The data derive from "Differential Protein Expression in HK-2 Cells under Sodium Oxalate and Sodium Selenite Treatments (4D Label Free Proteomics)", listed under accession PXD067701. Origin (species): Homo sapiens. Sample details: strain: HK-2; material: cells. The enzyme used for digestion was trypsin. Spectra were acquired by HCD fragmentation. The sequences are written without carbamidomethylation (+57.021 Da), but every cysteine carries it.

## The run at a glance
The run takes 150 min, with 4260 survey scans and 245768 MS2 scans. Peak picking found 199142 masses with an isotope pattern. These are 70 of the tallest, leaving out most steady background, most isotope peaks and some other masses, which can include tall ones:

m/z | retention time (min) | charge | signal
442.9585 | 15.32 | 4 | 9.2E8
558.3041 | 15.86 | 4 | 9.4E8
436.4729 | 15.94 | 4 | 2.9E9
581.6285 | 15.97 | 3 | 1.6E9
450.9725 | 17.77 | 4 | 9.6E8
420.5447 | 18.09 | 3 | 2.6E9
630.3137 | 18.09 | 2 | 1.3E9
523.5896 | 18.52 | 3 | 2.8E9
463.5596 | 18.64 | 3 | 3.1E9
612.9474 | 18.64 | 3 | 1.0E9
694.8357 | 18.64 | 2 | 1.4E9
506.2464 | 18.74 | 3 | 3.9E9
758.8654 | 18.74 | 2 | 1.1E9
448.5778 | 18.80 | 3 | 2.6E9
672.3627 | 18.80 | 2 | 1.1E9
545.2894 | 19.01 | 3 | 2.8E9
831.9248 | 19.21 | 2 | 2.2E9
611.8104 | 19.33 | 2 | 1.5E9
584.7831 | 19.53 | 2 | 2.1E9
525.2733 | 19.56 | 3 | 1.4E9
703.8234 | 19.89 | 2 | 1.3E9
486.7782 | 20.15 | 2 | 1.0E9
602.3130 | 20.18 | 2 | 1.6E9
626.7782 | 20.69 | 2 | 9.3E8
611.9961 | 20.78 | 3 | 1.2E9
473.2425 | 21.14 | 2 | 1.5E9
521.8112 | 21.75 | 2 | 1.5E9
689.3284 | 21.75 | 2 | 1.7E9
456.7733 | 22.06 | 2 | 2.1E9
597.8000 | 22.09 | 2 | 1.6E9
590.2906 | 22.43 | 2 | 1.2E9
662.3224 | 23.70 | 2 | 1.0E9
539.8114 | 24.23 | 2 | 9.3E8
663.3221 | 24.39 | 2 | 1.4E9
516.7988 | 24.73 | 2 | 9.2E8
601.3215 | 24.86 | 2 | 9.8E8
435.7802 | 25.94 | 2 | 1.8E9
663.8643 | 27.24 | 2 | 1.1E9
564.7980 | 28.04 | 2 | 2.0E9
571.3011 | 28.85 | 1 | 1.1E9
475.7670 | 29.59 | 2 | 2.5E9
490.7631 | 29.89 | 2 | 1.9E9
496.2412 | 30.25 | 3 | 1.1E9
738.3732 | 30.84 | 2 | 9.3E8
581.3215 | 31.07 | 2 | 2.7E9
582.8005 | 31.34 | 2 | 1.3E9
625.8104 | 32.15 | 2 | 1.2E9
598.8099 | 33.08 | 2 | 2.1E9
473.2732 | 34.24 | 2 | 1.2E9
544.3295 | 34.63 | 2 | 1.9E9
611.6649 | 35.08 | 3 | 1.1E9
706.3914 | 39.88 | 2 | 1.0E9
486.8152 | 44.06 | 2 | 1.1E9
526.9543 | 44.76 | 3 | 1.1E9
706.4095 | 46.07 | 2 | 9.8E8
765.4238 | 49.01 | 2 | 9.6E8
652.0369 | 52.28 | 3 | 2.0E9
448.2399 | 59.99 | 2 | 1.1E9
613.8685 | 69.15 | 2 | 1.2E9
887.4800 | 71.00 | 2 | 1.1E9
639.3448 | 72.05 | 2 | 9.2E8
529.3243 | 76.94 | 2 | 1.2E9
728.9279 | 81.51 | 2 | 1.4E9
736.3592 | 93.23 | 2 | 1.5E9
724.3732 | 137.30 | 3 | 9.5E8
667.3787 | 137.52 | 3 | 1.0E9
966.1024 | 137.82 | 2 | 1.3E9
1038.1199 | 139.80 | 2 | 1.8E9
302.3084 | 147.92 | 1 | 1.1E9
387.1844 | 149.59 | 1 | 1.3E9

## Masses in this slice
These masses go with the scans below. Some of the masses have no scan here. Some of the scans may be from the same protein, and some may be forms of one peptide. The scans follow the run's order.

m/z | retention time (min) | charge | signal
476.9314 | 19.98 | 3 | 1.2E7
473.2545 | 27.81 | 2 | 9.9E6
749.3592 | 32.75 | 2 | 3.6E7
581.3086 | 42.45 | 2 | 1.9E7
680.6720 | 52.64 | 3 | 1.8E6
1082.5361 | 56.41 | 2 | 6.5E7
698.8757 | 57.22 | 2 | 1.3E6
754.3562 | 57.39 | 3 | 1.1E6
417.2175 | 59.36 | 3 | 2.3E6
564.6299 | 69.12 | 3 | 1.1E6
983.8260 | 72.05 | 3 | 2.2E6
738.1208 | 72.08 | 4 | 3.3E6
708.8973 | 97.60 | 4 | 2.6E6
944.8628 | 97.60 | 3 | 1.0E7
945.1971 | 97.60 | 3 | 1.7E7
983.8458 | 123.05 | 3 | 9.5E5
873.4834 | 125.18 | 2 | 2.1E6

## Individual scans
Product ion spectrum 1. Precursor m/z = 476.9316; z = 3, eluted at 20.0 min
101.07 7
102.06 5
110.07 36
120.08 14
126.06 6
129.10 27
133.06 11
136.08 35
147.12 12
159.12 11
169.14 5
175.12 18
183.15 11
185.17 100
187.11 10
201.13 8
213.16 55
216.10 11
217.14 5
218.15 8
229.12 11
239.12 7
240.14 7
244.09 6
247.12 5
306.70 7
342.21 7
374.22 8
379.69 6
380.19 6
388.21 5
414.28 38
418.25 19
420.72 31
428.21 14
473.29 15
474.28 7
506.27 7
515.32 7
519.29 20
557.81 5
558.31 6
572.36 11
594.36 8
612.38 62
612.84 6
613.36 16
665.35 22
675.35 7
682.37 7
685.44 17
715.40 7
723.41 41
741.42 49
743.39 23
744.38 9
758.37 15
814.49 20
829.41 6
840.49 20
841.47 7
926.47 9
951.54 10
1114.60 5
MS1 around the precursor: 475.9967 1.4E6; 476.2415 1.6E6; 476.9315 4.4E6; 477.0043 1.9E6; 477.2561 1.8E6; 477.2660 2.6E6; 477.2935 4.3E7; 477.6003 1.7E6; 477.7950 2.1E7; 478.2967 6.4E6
Match: VSQYHELVVQAR
ID confidence: 99%
Protein: MICOS complex subunit MIC60 (IMMT, Q16891)
Ions assigned: 110.07: imm H, 136.08: imm Y, 665.35: y11^2, 814.49: y7, 175.12: y1, 685.44: y6, 473.29: y4, 572.36: y5, 159.12: a2, 187.11: b2, 374.22: y3, 342.21: int. ELV, 101.07: imm Q, 612.84: y10-H2O^2, 558.31: y9^2 isotope, 102.06: imm E, 1114.60: y9, 557.81: y9^2

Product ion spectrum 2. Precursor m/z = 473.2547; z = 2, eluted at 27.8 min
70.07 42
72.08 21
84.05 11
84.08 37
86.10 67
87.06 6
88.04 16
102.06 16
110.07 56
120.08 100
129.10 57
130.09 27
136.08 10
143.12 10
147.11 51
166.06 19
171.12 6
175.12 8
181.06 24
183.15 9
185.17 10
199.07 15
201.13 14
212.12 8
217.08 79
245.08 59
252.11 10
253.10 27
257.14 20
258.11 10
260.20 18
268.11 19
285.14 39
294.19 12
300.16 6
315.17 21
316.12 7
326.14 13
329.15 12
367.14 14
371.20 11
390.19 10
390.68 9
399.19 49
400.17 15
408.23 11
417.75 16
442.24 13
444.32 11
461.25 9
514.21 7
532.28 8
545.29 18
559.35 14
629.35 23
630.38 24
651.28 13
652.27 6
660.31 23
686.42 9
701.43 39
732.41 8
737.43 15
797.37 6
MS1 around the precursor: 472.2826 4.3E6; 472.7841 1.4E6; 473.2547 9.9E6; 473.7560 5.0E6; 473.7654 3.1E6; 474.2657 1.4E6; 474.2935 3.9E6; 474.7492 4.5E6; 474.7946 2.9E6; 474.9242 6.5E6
Match: DEAADALLK
ID confidence: 99%
Protein: MICOS complex subunit MIC60 (IMMT, Q16891)
Ions assigned: 217.08: a2, 86.10: imm L/I, 245.08: b2, 129.10: y1-H2O, 147.11: y1, 701.43: y7, 84.08: imm K-NH3, 130.09: y1-NH3, 630.38: y6, 260.20: y2, 88.04: a1, 102.06: imm E, 559.35: y5, 329.15: int. AADA, 444.32: y4, 84.05: imm E-H2O, 258.11: int. AAD, 316.12: b3, 300.16: int. DAL

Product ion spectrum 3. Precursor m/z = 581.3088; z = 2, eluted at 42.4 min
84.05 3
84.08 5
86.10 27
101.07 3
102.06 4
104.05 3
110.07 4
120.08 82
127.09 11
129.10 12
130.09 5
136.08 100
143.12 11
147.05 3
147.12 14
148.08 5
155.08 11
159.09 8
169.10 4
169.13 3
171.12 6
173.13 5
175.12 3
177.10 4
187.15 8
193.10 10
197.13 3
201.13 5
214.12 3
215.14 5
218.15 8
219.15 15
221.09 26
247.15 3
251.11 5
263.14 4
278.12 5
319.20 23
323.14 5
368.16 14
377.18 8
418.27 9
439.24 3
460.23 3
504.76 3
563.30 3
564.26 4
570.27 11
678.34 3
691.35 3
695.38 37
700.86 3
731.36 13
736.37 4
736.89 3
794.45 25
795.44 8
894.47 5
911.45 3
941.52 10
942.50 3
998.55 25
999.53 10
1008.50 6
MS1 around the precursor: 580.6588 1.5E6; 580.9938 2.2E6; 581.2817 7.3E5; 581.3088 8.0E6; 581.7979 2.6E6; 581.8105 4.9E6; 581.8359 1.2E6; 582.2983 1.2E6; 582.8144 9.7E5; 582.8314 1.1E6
Match: YGFVNYVTAK
ID confidence: 99%
Protein: ELAV-like protein 1 (ELAVL1, Q15717)
Ions assigned: 136.08: imm Y, 120.08: imm F, 695.38: y6, 221.09: b2, 794.45: y7, 998.55: y9, 319.20: y3, 219.15: int. FV-CO, 147.12: y1, 368.16: b3, 129.10: y1-H2O, 941.52: y8, 193.10: a2, 418.27: y4, 218.15: y2, 377.18: int. VNY, 278.12: int. NY, 84.08: imm K-NH3, 130.09: y1-NH3, 201.13: y2-NH3, 214.12: int. VN, 247.15: int. FV

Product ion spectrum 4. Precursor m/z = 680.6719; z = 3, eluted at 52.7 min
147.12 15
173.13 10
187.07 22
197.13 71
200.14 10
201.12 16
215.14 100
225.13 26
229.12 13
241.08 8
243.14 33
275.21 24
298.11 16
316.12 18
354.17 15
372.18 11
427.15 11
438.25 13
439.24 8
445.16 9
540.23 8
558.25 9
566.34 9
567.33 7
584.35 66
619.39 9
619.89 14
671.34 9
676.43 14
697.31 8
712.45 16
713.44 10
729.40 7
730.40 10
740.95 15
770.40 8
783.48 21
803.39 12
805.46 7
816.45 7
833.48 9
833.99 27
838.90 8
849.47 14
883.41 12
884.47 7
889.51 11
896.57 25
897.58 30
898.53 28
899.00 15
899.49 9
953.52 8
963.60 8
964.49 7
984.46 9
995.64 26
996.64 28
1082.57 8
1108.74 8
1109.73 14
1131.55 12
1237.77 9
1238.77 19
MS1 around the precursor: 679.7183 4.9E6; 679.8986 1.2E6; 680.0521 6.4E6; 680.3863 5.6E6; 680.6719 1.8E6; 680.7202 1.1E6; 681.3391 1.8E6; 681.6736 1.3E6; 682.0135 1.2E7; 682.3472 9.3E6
Match: LSYASYCIEHGDLELAAK
ID confidence: 90%
Protein: MICOS complex subunit MIC60 (IMMT, Q16891)
Ions assigned: 201.12: b2, 147.12: y1, 803.39: y14^2, 173.13: a2, 200.14: y2-H2O, 838.90: y15^2, 953.52: y9, 1082.57: y10, 816.45: y8

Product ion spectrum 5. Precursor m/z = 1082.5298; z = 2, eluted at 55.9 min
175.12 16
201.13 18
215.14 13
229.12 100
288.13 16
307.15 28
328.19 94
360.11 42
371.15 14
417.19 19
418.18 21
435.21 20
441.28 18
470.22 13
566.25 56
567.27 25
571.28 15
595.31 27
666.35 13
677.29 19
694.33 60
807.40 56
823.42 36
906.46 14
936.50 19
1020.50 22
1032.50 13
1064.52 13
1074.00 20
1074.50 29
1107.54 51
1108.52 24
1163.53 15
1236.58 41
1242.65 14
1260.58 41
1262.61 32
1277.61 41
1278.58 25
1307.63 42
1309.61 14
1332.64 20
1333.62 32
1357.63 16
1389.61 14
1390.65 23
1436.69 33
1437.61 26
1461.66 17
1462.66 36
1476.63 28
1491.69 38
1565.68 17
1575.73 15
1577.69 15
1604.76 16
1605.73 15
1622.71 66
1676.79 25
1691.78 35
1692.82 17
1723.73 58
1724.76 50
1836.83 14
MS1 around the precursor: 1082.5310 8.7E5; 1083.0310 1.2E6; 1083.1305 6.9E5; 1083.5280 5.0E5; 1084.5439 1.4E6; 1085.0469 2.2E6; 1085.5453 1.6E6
Match: VEVITGEEAESNVLQMQCK
ID confidence: 99%
Protein: Ran-binding protein 3 (RANBP3, Q9H6Z4)
Ions assigned: 229.12: b2, 328.19: b3, 1622.71: y14, 566.25: y4, 807.40: y6, 1107.54: y9, 1307.63: y11, 1236.58: y10, 1436.69: y12, 1074.50: prec-NH3^2 isotope, 307.15: y2, 1020.50: y8, 418.18: y3-NH3, 1074.00: prec-NH3^2, 435.21: y3, 677.29: y5-NH3, 417.19: y3-H2O, 201.13: a2, 441.28: b4, 1565.68: y13, 1357.63: b13, 1605.73: y14-NH3, 906.46: y7, 1836.83: y16, 215.14: int. IT

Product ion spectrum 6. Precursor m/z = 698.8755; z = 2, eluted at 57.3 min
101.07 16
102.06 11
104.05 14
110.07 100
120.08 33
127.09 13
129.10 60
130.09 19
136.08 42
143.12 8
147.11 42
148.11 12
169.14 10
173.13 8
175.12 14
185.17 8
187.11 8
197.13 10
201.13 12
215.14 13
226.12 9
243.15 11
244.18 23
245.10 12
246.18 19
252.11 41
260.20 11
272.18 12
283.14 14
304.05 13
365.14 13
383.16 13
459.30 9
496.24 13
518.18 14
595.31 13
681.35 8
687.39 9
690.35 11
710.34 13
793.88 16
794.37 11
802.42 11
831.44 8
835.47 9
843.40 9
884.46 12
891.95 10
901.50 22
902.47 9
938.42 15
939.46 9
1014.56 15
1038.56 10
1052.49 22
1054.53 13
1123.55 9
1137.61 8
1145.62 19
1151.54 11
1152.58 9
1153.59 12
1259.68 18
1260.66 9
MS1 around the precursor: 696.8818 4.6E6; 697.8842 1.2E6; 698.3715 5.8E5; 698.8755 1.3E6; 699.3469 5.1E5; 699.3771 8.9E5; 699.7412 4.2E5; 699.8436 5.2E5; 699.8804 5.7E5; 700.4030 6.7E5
Match: HNMIVDLDNVVK
ID confidence: 99%
Protein: MICOS complex subunit MIC60 (IMMT, Q16891)
Ions assigned: 110.07: imm H, 129.10: y1-H2O, 147.11: y1, 252.11: b2, 1052.49: b9, 901.50: y8, 1145.62: y10, 130.09: y1-NH3, 246.18: y2, 1259.68: y11, 1014.56: y9, 938.42: b8, 104.05: imm M, 365.14: b3-H2O, 595.31: b5, 496.24: b4, 884.46: y8-NH3, 802.42: y7, 690.35: prec-NH3^2, 1151.54: b10, 459.30: y4, 687.39: y6

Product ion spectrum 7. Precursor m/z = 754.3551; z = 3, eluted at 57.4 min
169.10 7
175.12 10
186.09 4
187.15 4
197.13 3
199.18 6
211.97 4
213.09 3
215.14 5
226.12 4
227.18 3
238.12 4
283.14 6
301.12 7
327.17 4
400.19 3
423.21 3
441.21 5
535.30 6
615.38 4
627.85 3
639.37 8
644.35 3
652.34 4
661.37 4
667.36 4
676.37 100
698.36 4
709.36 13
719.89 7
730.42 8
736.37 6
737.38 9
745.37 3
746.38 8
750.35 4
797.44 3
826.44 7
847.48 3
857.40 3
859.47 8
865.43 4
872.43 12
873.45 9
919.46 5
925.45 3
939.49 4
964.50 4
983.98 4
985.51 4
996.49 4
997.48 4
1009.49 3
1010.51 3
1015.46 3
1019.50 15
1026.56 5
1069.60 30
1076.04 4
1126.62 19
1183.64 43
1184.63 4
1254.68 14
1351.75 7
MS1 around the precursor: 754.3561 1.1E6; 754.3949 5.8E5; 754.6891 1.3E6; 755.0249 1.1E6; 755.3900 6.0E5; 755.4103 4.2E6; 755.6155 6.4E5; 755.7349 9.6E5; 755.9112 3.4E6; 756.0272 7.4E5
Match: TINQGQEDEMEIYGYNLSR selected as M+1
ID confidence: 90%
Protein: Polyamine-transporting ATPase 13A3 (ATP13A3, Q9H7F0)
Ions assigned: 709.36: y6, 872.43: y7, 175.12: y1, 215.14: b2, 187.15: a2, 652.34: y5, 985.51: y8, 197.13: b2-H2O

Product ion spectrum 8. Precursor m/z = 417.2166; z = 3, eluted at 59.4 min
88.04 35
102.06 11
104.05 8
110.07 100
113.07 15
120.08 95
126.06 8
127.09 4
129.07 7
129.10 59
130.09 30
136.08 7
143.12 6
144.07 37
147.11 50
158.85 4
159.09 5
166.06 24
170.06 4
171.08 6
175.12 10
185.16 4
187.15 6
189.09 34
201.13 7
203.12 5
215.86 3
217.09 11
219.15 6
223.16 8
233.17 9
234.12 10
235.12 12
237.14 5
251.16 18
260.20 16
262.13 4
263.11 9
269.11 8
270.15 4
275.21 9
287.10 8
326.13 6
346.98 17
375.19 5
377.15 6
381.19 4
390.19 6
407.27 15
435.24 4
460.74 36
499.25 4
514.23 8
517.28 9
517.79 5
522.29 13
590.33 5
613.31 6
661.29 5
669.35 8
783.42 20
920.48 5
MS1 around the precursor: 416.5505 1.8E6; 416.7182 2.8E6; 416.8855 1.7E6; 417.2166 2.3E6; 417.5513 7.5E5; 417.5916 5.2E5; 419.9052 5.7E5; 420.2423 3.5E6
Match: DTIHNFDFLK
ID confidence: 99%
Protein: Polyamine-transporting ATPase 13A3 (ATP13A3, Q9H7F0)
Ions assigned: 110.07: imm H, 120.08: imm F, 129.10: y1-H2O, 147.11: y1, 460.74: y7^2, 88.04: a1, 189.09: a2, 130.09: y1-NH3, 783.42: y6, 260.20: y2, 407.27: y3, 522.29: y4, 217.09: b2, 263.11: int. FD, 517.28: y8^2, 669.35: y5, 377.15: int. NFD, 920.48: y7

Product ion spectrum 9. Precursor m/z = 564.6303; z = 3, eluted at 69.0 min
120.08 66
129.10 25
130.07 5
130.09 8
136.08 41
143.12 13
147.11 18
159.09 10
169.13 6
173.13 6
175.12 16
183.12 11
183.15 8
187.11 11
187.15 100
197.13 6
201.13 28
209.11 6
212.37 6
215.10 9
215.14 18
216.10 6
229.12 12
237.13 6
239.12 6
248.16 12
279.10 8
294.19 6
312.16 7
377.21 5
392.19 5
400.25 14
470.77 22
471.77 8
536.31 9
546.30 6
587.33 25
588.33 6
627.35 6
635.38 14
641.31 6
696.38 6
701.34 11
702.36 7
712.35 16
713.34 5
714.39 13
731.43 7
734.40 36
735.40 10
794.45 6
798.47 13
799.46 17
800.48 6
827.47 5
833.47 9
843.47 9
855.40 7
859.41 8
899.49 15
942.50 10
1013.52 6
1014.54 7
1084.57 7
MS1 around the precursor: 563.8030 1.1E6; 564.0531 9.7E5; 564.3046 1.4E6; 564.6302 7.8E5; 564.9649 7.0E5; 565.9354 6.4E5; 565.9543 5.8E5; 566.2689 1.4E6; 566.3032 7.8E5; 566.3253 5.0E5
Match: DPATQQAFVFGQNLR
ID confidence: 90%
Protein: Ran-binding protein 3 (RANBP3, Q9H6Z4)
Ions assigned: 120.08: imm F, 734.40: y6, 587.33: y5, 175.12: y1, 833.47: y7, 859.41: b8, 696.38: y12-NH3^2

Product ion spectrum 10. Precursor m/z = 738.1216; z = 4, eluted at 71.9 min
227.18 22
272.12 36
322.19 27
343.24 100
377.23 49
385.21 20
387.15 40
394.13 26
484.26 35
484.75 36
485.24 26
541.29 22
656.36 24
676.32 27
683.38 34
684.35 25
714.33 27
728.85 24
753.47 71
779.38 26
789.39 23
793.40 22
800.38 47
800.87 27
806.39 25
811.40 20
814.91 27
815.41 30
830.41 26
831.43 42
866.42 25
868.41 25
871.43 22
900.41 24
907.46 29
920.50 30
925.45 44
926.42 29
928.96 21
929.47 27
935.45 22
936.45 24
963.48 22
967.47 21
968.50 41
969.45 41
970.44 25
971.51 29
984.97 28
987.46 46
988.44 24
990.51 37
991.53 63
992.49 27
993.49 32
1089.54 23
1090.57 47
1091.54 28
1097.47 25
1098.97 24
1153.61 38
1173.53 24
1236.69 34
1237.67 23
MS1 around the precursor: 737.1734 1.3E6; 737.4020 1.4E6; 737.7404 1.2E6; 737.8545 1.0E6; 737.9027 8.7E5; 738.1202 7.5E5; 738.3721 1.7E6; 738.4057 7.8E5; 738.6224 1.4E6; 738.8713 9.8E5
Match: INWHYADSLTQCSHPSAIDPEAIPVK
ID confidence: 90%
Protein: Polyamine-transporting ATPase 13A3 (ATP13A3, Q9H7F0)
Ions assigned: 343.24: y3, 753.47: y7, 377.23: y7^2, 800.38: y22^3, 925.45: y17^2, 1236.69: y12, 714.33: b5, 866.42: y16-NH3^2, 1098.97: b19^2, 900.41: b7

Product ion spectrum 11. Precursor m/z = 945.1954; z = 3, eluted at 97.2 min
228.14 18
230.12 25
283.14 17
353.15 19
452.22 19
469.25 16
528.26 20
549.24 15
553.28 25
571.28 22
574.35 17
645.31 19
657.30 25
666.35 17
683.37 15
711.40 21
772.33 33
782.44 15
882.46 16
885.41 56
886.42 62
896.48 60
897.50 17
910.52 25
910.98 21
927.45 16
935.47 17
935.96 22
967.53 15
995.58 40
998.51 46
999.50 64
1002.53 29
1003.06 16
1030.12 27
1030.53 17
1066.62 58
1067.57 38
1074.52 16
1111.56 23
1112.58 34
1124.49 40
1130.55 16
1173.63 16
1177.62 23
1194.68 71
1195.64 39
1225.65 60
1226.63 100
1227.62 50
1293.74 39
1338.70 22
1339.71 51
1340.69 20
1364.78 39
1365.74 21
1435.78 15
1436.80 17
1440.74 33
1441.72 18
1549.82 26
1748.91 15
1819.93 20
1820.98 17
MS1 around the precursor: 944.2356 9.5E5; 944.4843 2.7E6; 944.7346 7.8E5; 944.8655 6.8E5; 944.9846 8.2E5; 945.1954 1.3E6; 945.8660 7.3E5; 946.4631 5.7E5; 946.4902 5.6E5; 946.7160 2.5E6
Match: QTASVTLQAIAAQN[Deamidated]AAVQAVNAHSNILK
ID confidence: 55%
Alternatives: QTASVTLQAIAAQ[Deamidated]NAAVQAVNAHSNILK, probability 20%; QTASVTLQAIAAQNAAVQAVNAHSNILK selected as M+1, probability 10%; none of these, probability 15%
Protein: MICOS complex subunit MIC60 (IMMT, Q16891)
Ions assigned (first sequence): 1194.68: y11, 896.48: y8, 1066.62: y10, 995.58: y9, 1293.74: y12, 1364.78: y13, 1067.57: b11-NH3, 230.12: b2, 1177.62: y11-NH3, 571.28: b6-NH3, 711.40: y6, 910.98: y18^2, 574.35: y5, 1820.98: y18, 283.14: b3-H2O, 1003.06: y20^2, 882.46: b9-H2O, 469.25: b5-H2O, 967.53: y19^2, 683.37: b7-H2O, 1435.78: y14, 782.44: y7

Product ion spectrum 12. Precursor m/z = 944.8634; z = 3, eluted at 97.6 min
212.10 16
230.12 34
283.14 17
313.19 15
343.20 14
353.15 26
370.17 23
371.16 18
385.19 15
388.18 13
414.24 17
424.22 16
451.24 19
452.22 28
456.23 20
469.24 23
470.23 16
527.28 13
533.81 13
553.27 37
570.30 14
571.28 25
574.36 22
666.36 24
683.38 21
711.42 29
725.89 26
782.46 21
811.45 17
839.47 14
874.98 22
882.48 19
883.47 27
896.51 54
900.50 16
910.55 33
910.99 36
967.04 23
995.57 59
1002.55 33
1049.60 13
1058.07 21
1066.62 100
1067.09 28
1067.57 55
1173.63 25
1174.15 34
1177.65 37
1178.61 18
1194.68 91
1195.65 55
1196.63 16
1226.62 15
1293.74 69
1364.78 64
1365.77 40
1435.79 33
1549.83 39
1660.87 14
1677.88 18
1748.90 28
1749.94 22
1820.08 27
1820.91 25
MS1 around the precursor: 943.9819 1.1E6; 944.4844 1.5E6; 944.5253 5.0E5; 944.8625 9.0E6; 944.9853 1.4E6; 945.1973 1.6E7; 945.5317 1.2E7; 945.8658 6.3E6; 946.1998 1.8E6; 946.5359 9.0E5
Match: QTASVTLQAIAAQNAAVQAVNAHSNILK
ID confidence: 99%
Protein: MICOS complex subunit MIC60 (IMMT, Q16891)
Ions assigned: 1066.62: y10, 1194.68: y11, 1293.74: y12, 1364.78: y13, 995.57: y9, 1067.57: b11-NH3, 896.51: y8, 1549.83: y15, 1177.65: y11-NH3, 230.12: b2, 1435.79: y14, 1002.55: y20^2, 711.42: y6, 1748.90: b18-H2O, 883.47: b9-NH3, 571.28: b6-NH3, 1173.63: b24^2, 469.24: b5-H2O, 967.04: y19^2, 370.17: b4-H2O, 1749.94: b18-NH3, 574.36: y5, 874.98: y17^2, 683.38: b7-H2O, 1058.07: y21-NH3^2, 782.46: y7, 882.48: b9-H2O, 1677.88: y16, 371.16: b4-NH3, 283.14: b3-H2O, 414.24: int. TLQA, 811.45: b8-H2O, 470.23: b5-NH3, 212.10: b2-H2O, 900.50: b9, 385.19: int. AAQN, 313.19: int. LQA, 343.20: int. TLQ, 570.30: b6-H2O, 839.47: y16^2, 1660.87: y16-NH3, 1049.60: y10-NH3, 533.81: y10^2, 388.18: b4

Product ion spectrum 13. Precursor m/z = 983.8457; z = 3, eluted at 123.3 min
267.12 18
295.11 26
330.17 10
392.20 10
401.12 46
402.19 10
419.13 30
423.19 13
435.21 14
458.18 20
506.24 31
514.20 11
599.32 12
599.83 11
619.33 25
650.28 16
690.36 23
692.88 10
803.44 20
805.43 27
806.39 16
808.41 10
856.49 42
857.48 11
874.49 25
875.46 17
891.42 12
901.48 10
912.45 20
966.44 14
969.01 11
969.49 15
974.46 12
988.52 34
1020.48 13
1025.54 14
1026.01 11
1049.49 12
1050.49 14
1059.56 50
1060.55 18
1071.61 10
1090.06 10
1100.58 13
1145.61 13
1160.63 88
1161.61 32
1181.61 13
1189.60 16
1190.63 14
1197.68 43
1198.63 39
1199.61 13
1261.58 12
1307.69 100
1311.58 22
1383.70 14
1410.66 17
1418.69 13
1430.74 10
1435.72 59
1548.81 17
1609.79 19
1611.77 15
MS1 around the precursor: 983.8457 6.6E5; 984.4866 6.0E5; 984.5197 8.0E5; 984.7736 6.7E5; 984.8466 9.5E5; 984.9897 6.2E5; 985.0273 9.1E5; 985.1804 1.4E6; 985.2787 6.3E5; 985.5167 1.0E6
Match: YMYLAQELLVDPEWPPKPQTTTEAK selected as M+1
ID confidence: 90%
Protein: Polyamine-transporting ATPase 13A3 (ATP13A3, Q9H7F0)
Ions assigned: 295.11: b2, 912.45: y16^2, 458.18: b3, 1609.79: y14, 267.12: a2, 875.46: y8, 1189.60: y21^2, 1025.54: y18^2, 1383.70: y12, 1100.58: y10, 1145.61: y20-NH3^2, 1418.69: b12-H2O, 599.32: y11^2, 969.01: y17^2, 1090.06: y19^2

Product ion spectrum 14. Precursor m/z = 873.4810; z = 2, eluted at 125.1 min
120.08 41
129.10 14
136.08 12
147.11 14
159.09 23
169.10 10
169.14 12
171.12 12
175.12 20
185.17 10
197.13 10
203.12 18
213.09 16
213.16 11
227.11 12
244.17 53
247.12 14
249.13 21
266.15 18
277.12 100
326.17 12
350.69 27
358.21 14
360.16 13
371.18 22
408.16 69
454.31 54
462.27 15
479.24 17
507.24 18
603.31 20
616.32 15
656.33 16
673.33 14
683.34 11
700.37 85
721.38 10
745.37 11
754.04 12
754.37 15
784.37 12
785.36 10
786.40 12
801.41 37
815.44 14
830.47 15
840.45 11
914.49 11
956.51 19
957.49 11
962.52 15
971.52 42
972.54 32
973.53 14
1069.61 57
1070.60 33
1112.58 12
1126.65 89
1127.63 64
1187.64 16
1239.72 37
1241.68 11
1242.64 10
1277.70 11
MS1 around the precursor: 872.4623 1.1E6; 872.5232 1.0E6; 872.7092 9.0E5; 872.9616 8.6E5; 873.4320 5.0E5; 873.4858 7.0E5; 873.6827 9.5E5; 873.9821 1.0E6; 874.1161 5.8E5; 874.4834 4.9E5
Match: FEMVLGPAAYNVPLPK
ID confidence: 99%
Protein: MICOS complex subunit MIC60 (IMMT, Q16891)
Ions assigned: 277.12: b2, 1126.65: y11, 408.16: b3, 1069.61: y10, 454.31: y4, 244.17: y2, 120.08: imm F, 1239.72: y12, 249.13: a2, 507.24: b4, 479.24: a4, 616.32: int. PAAYNV, 147.11: y1, 129.10: y1-H2O, 169.14: int. VP-CO, 136.08: imm Y, 213.16: int. VL, 197.13: int. VP, 185.17: int. VL-CO

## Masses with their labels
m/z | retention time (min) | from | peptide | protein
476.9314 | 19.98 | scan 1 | VSQYHELVVQAR | IMMT
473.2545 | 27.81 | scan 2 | DEAADALLK | IMMT
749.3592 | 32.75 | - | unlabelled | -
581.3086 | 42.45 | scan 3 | YGFVNYVTAK | ELAVL1
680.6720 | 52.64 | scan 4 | LSYASYCIEHGDLELAAK | IMMT
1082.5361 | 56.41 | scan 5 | VEVITGEEAESNVLQMQCK | RANBP3
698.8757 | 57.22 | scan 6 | HNMIVDLDNVVK | IMMT
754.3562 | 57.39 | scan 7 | TINQGQEDEMEIYGYNLSR selected as M+1 | ATP13A3
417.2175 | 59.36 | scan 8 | DTIHNFDFLK | ATP13A3
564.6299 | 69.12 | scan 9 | DPATQQAFVFGQNLR | RANBP3
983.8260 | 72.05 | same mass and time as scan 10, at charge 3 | INWHYADSLTQCSHPSAIDPEAIPVK | ATP13A3
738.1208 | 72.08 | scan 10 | INWHYADSLTQCSHPSAIDPEAIPVK | ATP13A3
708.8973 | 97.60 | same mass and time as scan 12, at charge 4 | QTASVTLQAIAAQNAAVQAVNAHSNILK | IMMT
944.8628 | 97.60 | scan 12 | QTASVTLQAIAAQNAAVQAVNAHSNILK | IMMT
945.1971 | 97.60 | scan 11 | QTASVTLQAIAAQN[Deamidated]AAVQAVNAHSNILK (modification uncertain) | IMMT
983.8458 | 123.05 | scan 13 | YMYLAQELLVDPEWPPKPQTTTEAK selected as M+1 | ATP13A3
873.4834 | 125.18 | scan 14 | FEMVLGPAAYNVPLPK | IMMT

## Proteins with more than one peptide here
- Scans 1, 2, 4, 6, 11, 12 and 14: 6 peptides of MICOS complex subunit MIC60 (IMMT, Q16891). These scans cover residues 86-101, 230-257, 289-297, 332-343, 355-366 and 691-708 of its 758 residues.
- Scans 5 and 9: 2 peptides of Ran-binding protein 3 (RANBP3, Q9H6Z4). These scans cover residues 253-267 and 389-407 of its 567 residues.
- Scans 7, 8, 10 and 13: 4 peptides of Polyamine-transporting ATPase 13A3 (ATP13A3, Q9H7F0). These scans cover residues 8-26, 151-160, 787-812 and 1187-1211 of its 1226 residues.